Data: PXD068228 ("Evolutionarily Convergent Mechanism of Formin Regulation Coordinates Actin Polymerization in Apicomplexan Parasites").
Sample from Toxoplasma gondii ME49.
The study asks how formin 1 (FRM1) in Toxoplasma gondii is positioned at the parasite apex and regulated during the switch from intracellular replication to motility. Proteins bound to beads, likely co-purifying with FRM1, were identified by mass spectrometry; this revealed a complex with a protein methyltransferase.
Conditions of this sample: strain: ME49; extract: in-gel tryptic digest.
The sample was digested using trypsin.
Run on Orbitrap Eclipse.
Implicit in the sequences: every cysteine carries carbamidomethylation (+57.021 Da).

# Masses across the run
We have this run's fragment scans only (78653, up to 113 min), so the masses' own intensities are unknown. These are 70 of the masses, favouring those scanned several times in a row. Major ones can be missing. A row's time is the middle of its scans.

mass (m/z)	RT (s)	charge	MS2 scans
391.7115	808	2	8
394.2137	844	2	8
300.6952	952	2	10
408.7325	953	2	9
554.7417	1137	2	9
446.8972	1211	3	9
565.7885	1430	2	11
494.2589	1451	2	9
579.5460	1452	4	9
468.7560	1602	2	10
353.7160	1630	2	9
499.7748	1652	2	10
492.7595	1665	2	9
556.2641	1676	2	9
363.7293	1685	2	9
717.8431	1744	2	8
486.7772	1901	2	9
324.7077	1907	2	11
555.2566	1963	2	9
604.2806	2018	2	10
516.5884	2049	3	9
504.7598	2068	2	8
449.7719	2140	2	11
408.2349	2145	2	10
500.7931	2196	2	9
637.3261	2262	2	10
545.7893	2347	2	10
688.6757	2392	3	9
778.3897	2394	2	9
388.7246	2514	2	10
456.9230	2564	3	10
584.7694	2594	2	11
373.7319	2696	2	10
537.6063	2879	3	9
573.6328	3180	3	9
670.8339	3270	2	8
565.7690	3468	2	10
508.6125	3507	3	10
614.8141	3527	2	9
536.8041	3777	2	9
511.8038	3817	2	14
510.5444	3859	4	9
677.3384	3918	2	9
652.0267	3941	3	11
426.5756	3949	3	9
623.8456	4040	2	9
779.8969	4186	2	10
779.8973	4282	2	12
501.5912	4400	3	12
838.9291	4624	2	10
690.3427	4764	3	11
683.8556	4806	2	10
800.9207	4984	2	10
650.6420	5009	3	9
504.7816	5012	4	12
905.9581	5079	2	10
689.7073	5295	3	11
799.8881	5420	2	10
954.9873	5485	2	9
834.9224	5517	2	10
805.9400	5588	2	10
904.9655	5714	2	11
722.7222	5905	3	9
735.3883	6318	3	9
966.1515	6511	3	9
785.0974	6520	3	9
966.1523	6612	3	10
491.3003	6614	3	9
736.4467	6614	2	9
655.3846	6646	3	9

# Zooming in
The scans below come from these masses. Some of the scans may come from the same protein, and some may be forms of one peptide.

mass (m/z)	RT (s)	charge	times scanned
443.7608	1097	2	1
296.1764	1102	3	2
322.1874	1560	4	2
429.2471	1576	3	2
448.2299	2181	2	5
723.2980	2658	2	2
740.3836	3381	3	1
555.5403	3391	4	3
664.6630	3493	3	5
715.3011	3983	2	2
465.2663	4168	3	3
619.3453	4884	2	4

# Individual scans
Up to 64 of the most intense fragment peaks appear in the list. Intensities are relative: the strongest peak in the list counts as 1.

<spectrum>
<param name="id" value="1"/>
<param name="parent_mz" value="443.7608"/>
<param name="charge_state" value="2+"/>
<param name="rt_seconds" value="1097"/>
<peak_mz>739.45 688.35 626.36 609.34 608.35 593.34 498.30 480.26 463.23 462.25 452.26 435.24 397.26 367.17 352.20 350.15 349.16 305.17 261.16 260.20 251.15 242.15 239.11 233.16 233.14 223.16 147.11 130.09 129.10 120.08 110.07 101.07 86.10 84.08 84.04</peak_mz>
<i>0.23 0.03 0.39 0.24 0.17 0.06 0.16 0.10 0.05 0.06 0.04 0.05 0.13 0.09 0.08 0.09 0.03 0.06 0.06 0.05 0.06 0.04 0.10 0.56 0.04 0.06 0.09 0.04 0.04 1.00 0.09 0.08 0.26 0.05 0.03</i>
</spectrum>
Rank 1: FLQTHIK (99%)
Ion assignments: 84.04 Imm-Q-NH3, 84.08 Imm-K-NH3, 86.10 Imm-L/I, 101.07 Imm-Q, 110.07 Imm-H, 120.08 Imm-F, 129.10 y1-H2O, 130.09 y1-NH3, 147.11 y1, 223.16 HI-CO internal, 233.16 a2, 239.11 TH internal, 242.15 LQ internal, 251.15 HI internal, 260.20 y2, 261.16 b2, 305.17 y5-NH3++, 349.16 QTH-H2O internal, 352.20 THI internal, 367.17 QTH internal, 397.26 y3, 480.26 LQTH internal, 498.30 y4, 608.35 y5-H2O, 609.34 y5-NH3, 626.36 y5, 739.45 y6

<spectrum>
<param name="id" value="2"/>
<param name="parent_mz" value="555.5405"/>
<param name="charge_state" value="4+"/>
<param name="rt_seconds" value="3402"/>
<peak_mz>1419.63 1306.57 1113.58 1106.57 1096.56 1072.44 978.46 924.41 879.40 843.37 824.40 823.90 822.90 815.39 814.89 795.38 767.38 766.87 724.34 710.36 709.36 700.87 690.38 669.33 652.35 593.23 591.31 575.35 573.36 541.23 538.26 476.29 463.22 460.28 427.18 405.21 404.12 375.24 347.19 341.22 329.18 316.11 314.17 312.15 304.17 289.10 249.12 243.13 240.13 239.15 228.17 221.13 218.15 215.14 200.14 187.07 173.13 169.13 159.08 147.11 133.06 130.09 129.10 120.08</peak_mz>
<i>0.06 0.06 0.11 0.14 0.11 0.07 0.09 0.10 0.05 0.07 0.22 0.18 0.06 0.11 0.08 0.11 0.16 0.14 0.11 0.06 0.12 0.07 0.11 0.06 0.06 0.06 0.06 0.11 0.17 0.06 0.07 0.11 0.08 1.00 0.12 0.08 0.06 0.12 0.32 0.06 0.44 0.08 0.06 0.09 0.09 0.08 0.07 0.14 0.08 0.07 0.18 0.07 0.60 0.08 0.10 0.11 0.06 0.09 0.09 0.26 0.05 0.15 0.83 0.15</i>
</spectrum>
Rank 1: VKFTVDCQKPVDDNIIEAK (99%)
Ion assignments: 120.08 Imm-F, 129.10 y1-H2O, 130.09 y1-NH3, 147.11 y1, 200.14 y2-H2O, 215.14 IE-CO internal, 218.15 y2, 221.13 FT-CO internal, 228.17 b2, 243.13 IE internal, 249.12 FT internal, 289.10 CQ internal, 312.15 PVD internal, 314.17 IEA internal, 329.18 y3-H2O, 341.22 NII internal, 347.19 y3, 375.24 b3, 404.12 DCQ internal, 427.18 PVDD internal, 460.28 y4, 463.22 FTVD internal, 476.29 b4, 541.23 PVDDN internal, 573.36 y5, 575.35 b5, 690.38 b6, 709.36 b12++, 766.87 b13++, 767.38 b13++ M+1, 814.89 b14-H2O++, 815.39 b14-NH3++, 822.90 y14++, 823.90 b14++, 824.40 b14++ M+1, 978.46 b8, 1096.56 y10-NH3, 1106.57 b9, 1113.58 y10

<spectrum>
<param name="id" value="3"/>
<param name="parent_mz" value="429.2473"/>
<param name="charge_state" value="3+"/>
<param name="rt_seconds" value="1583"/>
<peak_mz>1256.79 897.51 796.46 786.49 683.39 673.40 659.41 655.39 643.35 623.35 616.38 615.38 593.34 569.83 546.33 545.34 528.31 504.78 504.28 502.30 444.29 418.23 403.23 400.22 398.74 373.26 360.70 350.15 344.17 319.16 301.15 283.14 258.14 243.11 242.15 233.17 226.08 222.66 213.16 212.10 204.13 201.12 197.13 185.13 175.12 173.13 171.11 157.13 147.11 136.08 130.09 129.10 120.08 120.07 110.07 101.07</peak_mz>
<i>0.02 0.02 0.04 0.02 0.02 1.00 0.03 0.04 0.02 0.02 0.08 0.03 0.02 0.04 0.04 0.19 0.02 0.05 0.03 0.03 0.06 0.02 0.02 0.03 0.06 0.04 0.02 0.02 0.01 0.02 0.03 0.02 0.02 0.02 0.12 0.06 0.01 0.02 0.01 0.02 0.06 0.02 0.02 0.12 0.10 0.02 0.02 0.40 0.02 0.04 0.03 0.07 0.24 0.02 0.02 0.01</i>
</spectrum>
Compared with scan 1, this peptide measures about 399.21 Da heavier. Recurring here: scan 1's y1. Moved by the same mass: scan 1's y2 to 659.41 (y6 here), y3 to 796.46 (y7 here), y4 to 897.51 (y8 here).
Rank 1: FLQTHIKVDGK (99%)
Ion assignments: 101.07 Imm-Q, 110.07 Imm-H, 120.08 Imm-F, 129.10 y1-H2O, 130.09 y1-NH3, 147.11 y1, 204.13 y2, 233.17 a2, 301.15 y3-H2O, 319.16 y3, 398.74 y7++, 400.22 y4-H2O, 418.23 y4, 504.28 y9-H2O++, 504.78 y9-NH3++, 528.31 y5-H2O, 546.33 y5, 569.83 y10++, 659.41 y6, 796.46 y7, 897.51 y8
Likely co-fragmented peptide: ALGATAVVR (2+, m/z 429.26): 175.12 y1, 185.13 b2, 242.15 b3, 373.26 y3, 444.29 y4, 545.34 y5, 616.38 y6, 673.40 y7

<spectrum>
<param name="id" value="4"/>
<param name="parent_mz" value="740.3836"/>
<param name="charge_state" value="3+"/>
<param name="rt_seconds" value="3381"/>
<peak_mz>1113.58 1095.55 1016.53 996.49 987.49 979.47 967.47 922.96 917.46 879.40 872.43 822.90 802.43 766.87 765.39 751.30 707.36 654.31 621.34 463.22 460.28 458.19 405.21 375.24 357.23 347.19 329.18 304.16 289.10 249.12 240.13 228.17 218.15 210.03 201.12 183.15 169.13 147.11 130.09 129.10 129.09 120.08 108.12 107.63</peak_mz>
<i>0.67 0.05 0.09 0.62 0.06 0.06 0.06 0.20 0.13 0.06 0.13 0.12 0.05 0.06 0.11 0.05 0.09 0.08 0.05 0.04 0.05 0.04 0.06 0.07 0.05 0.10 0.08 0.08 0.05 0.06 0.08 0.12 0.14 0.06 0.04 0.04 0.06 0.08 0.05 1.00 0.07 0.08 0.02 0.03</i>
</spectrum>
Same neutral mass as scan 2, at another charge and at about the same time. The peaks in common include scan 2's b3, b13++, y1, y2, y3, y4, y10 and y14++.
Rank 1: VKFTVDCQKPVDDNIIEAK (99%)
Ion assignments: 120.08 Imm-F, 129.10 y1-H2O, 130.09 y1-NH3, 147.11 y1, 201.12 y2-NH3, 218.15 y2, 228.17 b2, 249.12 FT internal, 289.10 CQ internal, 329.18 y3-H2O, 347.19 y3, 357.23 b3-H2O, 375.24 b3, 458.19 DDNI internal, 460.28 y4, 463.22 FTVD internal, 621.34 y11++, 654.31 PVDDNI internal, 707.36 y18+++, 765.39 y13++, 766.87 b13++, 802.43 y7, 822.90 y14++, 872.43 y15++, 917.46 y8, 922.96 y16++, 987.49 y17-H2O++, 996.49 y17++, 1016.53 y9, 1113.58 y10

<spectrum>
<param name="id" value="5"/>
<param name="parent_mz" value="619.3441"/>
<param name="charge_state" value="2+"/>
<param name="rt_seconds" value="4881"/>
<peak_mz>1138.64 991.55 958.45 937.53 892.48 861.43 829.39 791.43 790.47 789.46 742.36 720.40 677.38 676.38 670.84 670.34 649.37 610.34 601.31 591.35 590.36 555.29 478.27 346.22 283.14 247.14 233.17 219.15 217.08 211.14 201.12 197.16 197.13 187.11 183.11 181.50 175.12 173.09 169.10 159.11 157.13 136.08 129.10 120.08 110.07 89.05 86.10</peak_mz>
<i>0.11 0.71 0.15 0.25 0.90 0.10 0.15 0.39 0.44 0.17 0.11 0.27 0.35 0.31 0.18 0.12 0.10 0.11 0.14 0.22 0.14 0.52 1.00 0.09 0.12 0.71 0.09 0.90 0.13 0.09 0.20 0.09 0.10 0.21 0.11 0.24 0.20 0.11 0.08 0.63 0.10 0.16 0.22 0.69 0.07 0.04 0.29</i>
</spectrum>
Rank 1: VFVTAELPFSK (99%)
Ion assignments: 86.10 Imm-L/I, 120.08 Imm-F, 129.10 y1-H2O, 173.09 TA internal, 183.11 VT-H2O internal, 201.12 VT internal, 211.14 LP internal, 219.15 a2, 247.14 b2, 346.22 b3, 478.27 y4, 591.35 y5, 610.34 p-H2O++, 720.40 y6, 791.43 y7, 892.48 y8, 991.55 y9, 1138.64 y10

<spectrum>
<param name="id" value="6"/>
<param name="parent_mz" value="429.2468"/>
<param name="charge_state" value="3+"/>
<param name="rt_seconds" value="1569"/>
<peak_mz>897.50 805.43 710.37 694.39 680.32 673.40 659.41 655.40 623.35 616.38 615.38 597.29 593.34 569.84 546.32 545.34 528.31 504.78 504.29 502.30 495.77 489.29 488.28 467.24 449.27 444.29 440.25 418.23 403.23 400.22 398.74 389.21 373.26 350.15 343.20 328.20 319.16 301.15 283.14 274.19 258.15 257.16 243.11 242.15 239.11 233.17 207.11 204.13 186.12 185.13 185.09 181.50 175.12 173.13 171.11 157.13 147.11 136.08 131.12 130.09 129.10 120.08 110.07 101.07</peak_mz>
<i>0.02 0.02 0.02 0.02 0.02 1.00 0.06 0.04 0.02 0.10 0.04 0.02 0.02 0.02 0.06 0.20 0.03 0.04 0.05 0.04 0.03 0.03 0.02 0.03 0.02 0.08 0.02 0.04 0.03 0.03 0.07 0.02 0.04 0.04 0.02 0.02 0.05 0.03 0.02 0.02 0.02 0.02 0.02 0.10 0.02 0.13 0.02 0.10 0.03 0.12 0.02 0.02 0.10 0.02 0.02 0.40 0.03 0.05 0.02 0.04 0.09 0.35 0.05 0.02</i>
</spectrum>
Same precursor as scan 3 and at about the same time. Recurring here: that scan's y1, y2, y3, y4, y5, y6, y7++ and y10++.
Rank 1: FLQTHIKVDGK (99%)
Ion assignments: 101.07 Imm-Q, 110.07 Imm-H, 120.08 Imm-F, 129.10 y1-H2O, 130.09 y1-NH3, 147.11 y1, 186.12 y2-H2O, 204.13 y2, 233.17 a2, 301.15 y3-H2O, 319.16 y3, 343.20 LQT internal, 389.21 b3, 398.74 y7++, 400.22 y4-H2O, 418.23 y4, 449.27 y8++, 504.29 y9-H2O++, 504.78 y9-NH3++, 528.31 y5-H2O, 546.32 y5, 569.84 y10++, 659.41 y6
Likely co-fragmented peptide: ALGATAVVR (2+, m/z 429.26): 175.12 y1, 185.13 b2, 242.15 b3, 274.19 y2, 373.26 y3, 444.29 y4, 545.34 y5, 616.38 y6, 673.40 y7

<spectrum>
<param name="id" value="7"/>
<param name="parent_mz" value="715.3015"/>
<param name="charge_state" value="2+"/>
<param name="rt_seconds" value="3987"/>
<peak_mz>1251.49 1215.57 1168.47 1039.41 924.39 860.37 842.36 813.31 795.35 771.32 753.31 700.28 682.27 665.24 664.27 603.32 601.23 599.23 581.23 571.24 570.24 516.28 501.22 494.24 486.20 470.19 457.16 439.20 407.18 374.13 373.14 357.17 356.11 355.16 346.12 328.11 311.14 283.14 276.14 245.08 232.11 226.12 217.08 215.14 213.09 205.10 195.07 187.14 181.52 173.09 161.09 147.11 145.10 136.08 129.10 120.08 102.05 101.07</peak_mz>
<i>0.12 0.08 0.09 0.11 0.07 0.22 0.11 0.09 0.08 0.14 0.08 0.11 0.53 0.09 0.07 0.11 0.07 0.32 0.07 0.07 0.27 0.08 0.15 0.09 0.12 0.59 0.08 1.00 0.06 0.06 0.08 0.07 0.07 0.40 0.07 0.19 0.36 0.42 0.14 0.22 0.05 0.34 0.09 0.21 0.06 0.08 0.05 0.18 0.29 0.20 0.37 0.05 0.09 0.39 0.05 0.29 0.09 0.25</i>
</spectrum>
Rank 1: YFQMPQEDETAA (99%)
Ion assignments: 101.07 Imm-Q, 102.05 Imm-E, 120.08 Imm-F, 136.08 Imm-Y, 161.09 y2, 283.14 a2, 311.14 b2, 328.11 DET-H2O internal, 346.12 DET internal, 355.16 PQE internal, 373.14 QED internal, 439.20 b3, 470.19 PQED internal, 486.20 MPQE internal, 570.24 b4, 599.23 PQEDE internal, 700.28 PQEDET internal, 795.35 b6, 842.36 y8-H2O, 860.37 y8, 924.39 b7, 1039.41 b8, 1168.47 b9, 1251.49 b10-H2O

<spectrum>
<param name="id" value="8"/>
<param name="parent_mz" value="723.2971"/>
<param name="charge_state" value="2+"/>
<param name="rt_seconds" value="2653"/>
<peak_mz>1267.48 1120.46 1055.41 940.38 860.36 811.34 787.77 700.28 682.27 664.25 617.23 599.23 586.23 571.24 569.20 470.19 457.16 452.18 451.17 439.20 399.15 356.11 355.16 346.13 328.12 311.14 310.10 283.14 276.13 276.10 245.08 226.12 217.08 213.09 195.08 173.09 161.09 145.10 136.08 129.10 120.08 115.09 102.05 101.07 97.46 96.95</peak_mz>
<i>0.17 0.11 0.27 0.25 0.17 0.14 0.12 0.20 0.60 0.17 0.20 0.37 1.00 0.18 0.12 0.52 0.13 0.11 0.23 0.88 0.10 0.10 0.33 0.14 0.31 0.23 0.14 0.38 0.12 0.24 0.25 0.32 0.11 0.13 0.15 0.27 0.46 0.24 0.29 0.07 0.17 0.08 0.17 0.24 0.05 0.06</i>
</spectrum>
Compared with scan 7, the neutral mass is about 15.99 Da heavier. Recurring here: scan 7's b2, b3, y2 and y8. Shifted by that mass: scan 7's b4 to 586.23, b6 to 811.34, b7 to 940.38, b8 to 1055.41.
Rank 1: YFQM(+15.99)PQEDETAA (99%)
Ion assignments: 101.07 Imm-Q, 102.05 Imm-E, 120.08 Imm-F, 136.08 Imm-Y, 145.10 TA-CO internal, 161.09 y2, 173.09 TA internal, 217.08 ED-CO internal, 226.12 PQ internal, 245.08 ED internal, 276.10 QM(+15.99) internal, 276.13 FQ internal, 283.14 a2, 311.14 b2, 328.12 DET-H2O internal, 346.13 DET internal, 355.16 PQE internal, 439.20 b3, 470.19 PQED internal, 569.20 b4-NH3, 586.23 b4, 599.23 PQEDE internal, 700.28 PQEDET internal, 811.34 b6, 860.36 y8, 940.38 b7, 1055.41 b8, 1120.46 b9-CH4SO, 1267.48 b10-H2O

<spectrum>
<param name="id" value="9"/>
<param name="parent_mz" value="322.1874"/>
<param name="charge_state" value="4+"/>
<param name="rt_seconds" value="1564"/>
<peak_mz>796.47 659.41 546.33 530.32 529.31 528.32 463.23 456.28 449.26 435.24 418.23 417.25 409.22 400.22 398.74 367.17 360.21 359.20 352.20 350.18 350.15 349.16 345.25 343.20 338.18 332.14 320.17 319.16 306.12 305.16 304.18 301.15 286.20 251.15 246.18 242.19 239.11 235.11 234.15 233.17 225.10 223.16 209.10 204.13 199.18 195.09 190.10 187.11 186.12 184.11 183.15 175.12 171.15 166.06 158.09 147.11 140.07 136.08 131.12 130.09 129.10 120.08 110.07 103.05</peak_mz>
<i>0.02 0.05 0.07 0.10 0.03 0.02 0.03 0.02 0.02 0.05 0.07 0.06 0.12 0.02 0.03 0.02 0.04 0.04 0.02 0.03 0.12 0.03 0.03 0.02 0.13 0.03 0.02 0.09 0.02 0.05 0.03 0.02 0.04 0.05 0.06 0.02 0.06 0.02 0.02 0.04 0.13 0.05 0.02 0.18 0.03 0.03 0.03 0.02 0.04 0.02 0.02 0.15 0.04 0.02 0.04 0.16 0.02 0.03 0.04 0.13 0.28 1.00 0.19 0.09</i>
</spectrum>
The same neutral mass as scan 3, at another charge and at about the same time. The peaks in common include scan 3's y1, y2, y3, y4, y5, y6, y7 and y7++.
Rank 1: FLQTHIKVDGK (99%)
Ion assignments: 110.07 Imm-H, 120.08 Imm-F, 129.10 y1-H2O, 130.09 y1-NH3, 147.11 y1, 186.12 y2-H2O, 187.11 y2-NH3, 204.13 y2, 223.16 HI-CO internal, 233.17 a2, 239.11 TH internal, 242.19 IK internal, 251.15 HI internal, 301.15 y3-H2O, 305.16 b5-H2O++, 319.16 y3, 343.20 LQT internal, 349.16 QTH-H2O internal, 352.20 THI internal, 367.17 QTH internal, 398.74 y7++, 400.22 y4-H2O, 418.23 y4, 449.26 y8++, 456.28 IKVD internal, 528.32 y5-H2O, 546.33 y5, 659.41 y6, 796.47 y7

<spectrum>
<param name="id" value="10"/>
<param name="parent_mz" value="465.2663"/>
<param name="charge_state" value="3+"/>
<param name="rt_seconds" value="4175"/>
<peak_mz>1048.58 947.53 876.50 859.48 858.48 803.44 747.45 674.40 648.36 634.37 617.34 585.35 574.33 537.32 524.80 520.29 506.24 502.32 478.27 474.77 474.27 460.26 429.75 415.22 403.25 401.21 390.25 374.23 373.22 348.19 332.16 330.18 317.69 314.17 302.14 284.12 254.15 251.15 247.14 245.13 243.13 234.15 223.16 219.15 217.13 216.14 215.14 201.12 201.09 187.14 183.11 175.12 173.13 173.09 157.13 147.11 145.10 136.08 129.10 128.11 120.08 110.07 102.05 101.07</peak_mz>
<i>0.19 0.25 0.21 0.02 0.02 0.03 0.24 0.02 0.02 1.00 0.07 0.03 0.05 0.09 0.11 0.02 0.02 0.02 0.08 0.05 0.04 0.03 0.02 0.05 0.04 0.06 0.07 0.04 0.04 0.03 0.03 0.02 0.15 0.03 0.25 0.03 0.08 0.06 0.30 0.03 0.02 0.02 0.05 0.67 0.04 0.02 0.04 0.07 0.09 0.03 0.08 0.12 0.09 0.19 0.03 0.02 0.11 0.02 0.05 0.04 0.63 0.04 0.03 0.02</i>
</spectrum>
Compared with scan 5, this peptide measures about 156.10 Da heavier. The peaks in common include scan 5's b2. Shifted by that mass: scan 5's y4 to 634.37 (y5 here), y5 to 747.45 (y6 here), y6 to 876.50 (y7 here), y7 to 947.53 (y8 here), y8 to 1048.58 (y9 here).
Rank 1: VFVTAELPFSKR (99%)
Ion assignments: 102.05 Imm-E, 120.08 Imm-F, 145.10 TA-CO internal, 173.09 TA internal, 173.13 VT-CO internal, 175.12 y1, 183.11 VT-H2O internal, 201.09 AE internal, 201.12 VT internal, 215.14 EL-CO internal, 216.14 SK internal, 217.13 PF-CO internal, 219.15 a2, 243.13 EL internal, 245.13 PF internal, 247.14 b2, 284.12 TAE-H2O internal, 302.14 TAE internal, 314.17 AEL internal, 317.69 y5++, 330.18 FVT-H2O internal, 332.16 PFS internal, 348.19 FVT internal, 374.23 y6++, 390.25 y3, 401.21 VTAE internal, 415.22 TAEL internal, 429.75 y7-H2O++, 460.26 PFSK internal, 474.27 y8++, 520.29 y4-NH3, 524.80 y9++, 537.32 y4, 574.33 y10++, 617.34 y5-NH3, 634.37 y5, 747.45 y6, 858.48 y7-H2O, 859.48 y7-H2O M+1, 876.50 y7, 947.53 y8, 1048.58 y9

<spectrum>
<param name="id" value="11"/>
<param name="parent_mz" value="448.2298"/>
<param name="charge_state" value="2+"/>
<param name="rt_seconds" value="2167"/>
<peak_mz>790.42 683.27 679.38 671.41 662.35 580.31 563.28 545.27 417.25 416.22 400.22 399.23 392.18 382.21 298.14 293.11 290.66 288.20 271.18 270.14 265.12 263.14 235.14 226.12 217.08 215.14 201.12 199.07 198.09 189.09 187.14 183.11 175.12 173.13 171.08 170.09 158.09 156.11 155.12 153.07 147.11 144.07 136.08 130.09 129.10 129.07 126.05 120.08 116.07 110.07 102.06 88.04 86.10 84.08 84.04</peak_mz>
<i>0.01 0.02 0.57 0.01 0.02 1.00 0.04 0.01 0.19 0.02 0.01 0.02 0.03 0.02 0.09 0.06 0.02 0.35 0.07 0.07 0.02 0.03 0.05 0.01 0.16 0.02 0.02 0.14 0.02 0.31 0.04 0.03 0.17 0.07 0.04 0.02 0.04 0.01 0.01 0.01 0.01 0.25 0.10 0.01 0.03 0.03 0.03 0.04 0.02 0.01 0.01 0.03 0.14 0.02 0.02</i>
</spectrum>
Rank 1: DTVYELR (99%)
Ion assignments: 84.04 Imm-E-H2O, 86.10 Imm-L/I, 88.04 a1, 102.06 Imm-E, 136.08 Imm-Y, 158.09 y1-NH3, 173.13 TV-CO internal, 175.12 y1, 183.11 TV-H2O internal, 189.09 a2, 199.07 b2-H2O, 201.12 TV internal, 217.08 b2, 235.14 VY-CO internal, 263.14 VY internal, 265.12 YE-CO internal, 271.18 y2-NH3, 288.20 y2, 290.66 y4++, 293.11 YE internal, 298.14 b3-H2O, 392.18 VYE internal, 399.23 y3-H2O, 400.22 y3-NH3, 417.25 y3, 563.28 y4-NH3, 580.31 y4, 662.35 y5-NH3, 679.38 y5

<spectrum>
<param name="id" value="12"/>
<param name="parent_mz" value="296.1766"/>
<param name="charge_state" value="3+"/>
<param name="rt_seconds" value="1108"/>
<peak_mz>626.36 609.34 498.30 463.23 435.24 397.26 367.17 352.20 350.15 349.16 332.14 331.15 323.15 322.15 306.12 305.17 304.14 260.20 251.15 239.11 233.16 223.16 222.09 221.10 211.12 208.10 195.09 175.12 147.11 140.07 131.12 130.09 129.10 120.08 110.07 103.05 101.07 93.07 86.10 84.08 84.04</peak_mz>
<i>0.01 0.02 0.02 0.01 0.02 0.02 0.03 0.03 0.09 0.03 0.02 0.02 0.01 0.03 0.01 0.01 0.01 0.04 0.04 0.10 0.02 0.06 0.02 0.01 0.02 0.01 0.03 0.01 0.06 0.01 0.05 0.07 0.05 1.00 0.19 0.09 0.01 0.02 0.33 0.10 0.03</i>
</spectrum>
Same neutral mass as scan 1, in a different charge state and at about the same time. Recurring here: scan 1's y1, y2, y3, y4 and y5.
Rank 1: FLQTHIK (99%)
Ion assignments: 84.04 Imm-Q-NH3, 84.08 Imm-K-NH3, 86.10 Imm-L/I, 101.07 Imm-Q, 110.07 Imm-H, 120.08 Imm-F, 129.10 y1-H2O, 130.09 y1-NH3, 147.11 y1, 211.12 TH-CO internal, 221.10 TH-H2O internal, 223.16 HI-CO internal, 233.16 a2, 239.11 TH internal, 251.15 HI internal, 260.20 y2, 305.17 y5-NH3++, 349.16 QTH-H2O internal, 352.20 THI internal, 367.17 QTH internal, 397.26 y3, 498.30 y4, 609.34 y5-NH3, 626.36 y5

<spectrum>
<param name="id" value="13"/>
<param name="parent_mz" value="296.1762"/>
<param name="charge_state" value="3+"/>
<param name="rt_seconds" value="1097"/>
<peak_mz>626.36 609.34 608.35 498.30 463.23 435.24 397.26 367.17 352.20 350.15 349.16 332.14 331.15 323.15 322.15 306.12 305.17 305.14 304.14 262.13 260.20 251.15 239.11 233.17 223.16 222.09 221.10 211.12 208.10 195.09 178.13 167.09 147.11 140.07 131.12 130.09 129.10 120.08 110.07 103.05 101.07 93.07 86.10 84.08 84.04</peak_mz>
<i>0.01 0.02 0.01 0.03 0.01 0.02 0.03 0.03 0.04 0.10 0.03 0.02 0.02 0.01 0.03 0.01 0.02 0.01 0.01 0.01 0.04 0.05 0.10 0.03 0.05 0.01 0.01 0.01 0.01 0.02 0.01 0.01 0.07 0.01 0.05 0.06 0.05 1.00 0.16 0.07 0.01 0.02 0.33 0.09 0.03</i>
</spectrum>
Same neutral mass as scan 1, in a different charge state and at about the same time. Recurring here: that scan's y1, y2, y3, y4 and y5.
Rank 1: FLQTHIK (99%)
Ion assignments: 84.04 Imm-Q-NH3, 84.08 Imm-K-NH3, 86.10 Imm-L/I, 101.07 Imm-Q, 110.07 Imm-H, 120.08 Imm-F, 129.10 y1-H2O, 130.09 y1-NH3, 147.11 y1, 211.12 TH-CO internal, 221.10 TH-H2O internal, 223.16 HI-CO internal, 233.17 a2, 239.11 TH internal, 251.15 HI internal, 260.20 y2, 305.17 y5-NH3++, 349.16 QTH-H2O internal, 352.20 THI internal, 367.17 QTH internal, 397.26 y3, 498.30 y4, 608.35 y5-H2O, 609.34 y5-NH3, 626.36 y5

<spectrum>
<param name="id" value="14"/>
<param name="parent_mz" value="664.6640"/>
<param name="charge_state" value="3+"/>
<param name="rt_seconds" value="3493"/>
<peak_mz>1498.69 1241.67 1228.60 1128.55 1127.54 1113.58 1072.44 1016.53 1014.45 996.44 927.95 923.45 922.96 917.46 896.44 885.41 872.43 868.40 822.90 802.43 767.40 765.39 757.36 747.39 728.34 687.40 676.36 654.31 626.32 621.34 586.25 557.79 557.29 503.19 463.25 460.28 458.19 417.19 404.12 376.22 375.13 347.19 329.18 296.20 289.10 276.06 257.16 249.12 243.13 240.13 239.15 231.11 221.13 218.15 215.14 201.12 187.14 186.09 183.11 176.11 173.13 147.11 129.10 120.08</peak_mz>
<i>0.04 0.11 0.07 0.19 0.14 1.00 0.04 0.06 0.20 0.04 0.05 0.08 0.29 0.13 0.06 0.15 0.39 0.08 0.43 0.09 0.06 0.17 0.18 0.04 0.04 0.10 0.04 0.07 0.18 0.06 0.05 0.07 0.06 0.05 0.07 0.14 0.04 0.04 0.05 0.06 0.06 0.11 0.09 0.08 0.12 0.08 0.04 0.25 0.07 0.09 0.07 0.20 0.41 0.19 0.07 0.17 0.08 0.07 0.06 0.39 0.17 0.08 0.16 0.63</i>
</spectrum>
Against scan 4, the neutral mass is about 227.16 Da lighter. Recurring here: that scan's y8, y9, y10, y11++, y13++, y14++, y15++ and y16++.
Rank 1: FTVDCQKPVDDNIIEAK (99%)
Ion assignments: 120.08 Imm-F, 129.10 y1-H2O, 147.11 y1, 201.12 y2-NH3, 215.14 IE-CO internal, 218.15 y2, 221.13 a2, 231.11 b2-H2O, 243.13 IE internal, 249.12 b2, 257.16 QK internal, 276.06 DC internal, 289.10 CQ internal, 329.18 y3-H2O, 347.19 y3, 375.13 VDC internal, 404.12 DCQ internal, 417.19 CQK internal, 458.19 DDNI internal, 460.28 y4, 503.19 VDCQ internal, 557.29 y10++, 621.34 y11++, 654.31 PVDDNI internal, 676.36 y12-H2O++, 687.40 y6, 765.39 y13++, 802.43 y7, 822.90 y14++, 872.43 y15++, 917.46 y8, 922.96 y16++, 923.45 b16++, 1016.53 y9, 1113.58 y10, 1241.67 y11
Likely co-fragmented peptide: VTLEQMYSGATK (2+, m/z 664.33): 376.22 y4, 463.25 y5, 626.32 y6, 757.36 y7, 885.41 y8, 1014.45 y9, 1127.54 y10

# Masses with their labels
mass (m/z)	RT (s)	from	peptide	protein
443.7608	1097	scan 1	FLQTHIK	Large ribosomal subunit protein eL22 (A0A7J6K8Z6)
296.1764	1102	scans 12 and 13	FLQTHIK	Large ribosomal subunit protein eL22 (A0A7J6K8Z6)
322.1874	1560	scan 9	FLQTHIKVDGK	Large ribosomal subunit protein eL22 (A0A7J6K8Z6)
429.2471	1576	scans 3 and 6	FLQTHIKVDGK	Large ribosomal subunit protein eL22 (A0A7J6K8Z6)
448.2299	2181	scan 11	DTVYELR	Large ribosomal subunit protein eL22 (A0A7J6K8Z6)
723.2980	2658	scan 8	YFQM(+15.99)PQEDETAA	Large ribosomal subunit protein eL22 (A0A7J6K8Z6)
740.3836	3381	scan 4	VKFTVDCQKPVDDNIIEAK	Large ribosomal subunit protein eL22 (A0A7J6K8Z6)
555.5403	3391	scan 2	VKFTVDCQKPVDDNIIEAK	Large ribosomal subunit protein eL22 (A0A7J6K8Z6)
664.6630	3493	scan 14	FTVDCQKPVDDNIIEAK	Large ribosomal subunit protein eL22 (A0A7J6K8Z6)
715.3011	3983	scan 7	YFQMPQEDETAA	Large ribosomal subunit protein eL22 (A0A7J6K8Z6)
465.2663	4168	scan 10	VFVTAELPFSKR	Large ribosomal subunit protein eL22 (A0A7J6K8Z6)
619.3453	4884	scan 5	VFVTAELPFSK	Large ribosomal subunit protein eL22 (A0A7J6K8Z6)

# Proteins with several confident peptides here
- Scans 1, 2, 3, 4, 5, 6, 7, 8, 9, 10, 11, 12, 13 and 14: 8 peptides of Large ribosomal subunit protein eL22 (TGRH88_031200, A0A7J6K8Z6). These scans cover residues 28-46, 51-61, 78-89 and 115-133 of its 133 residues.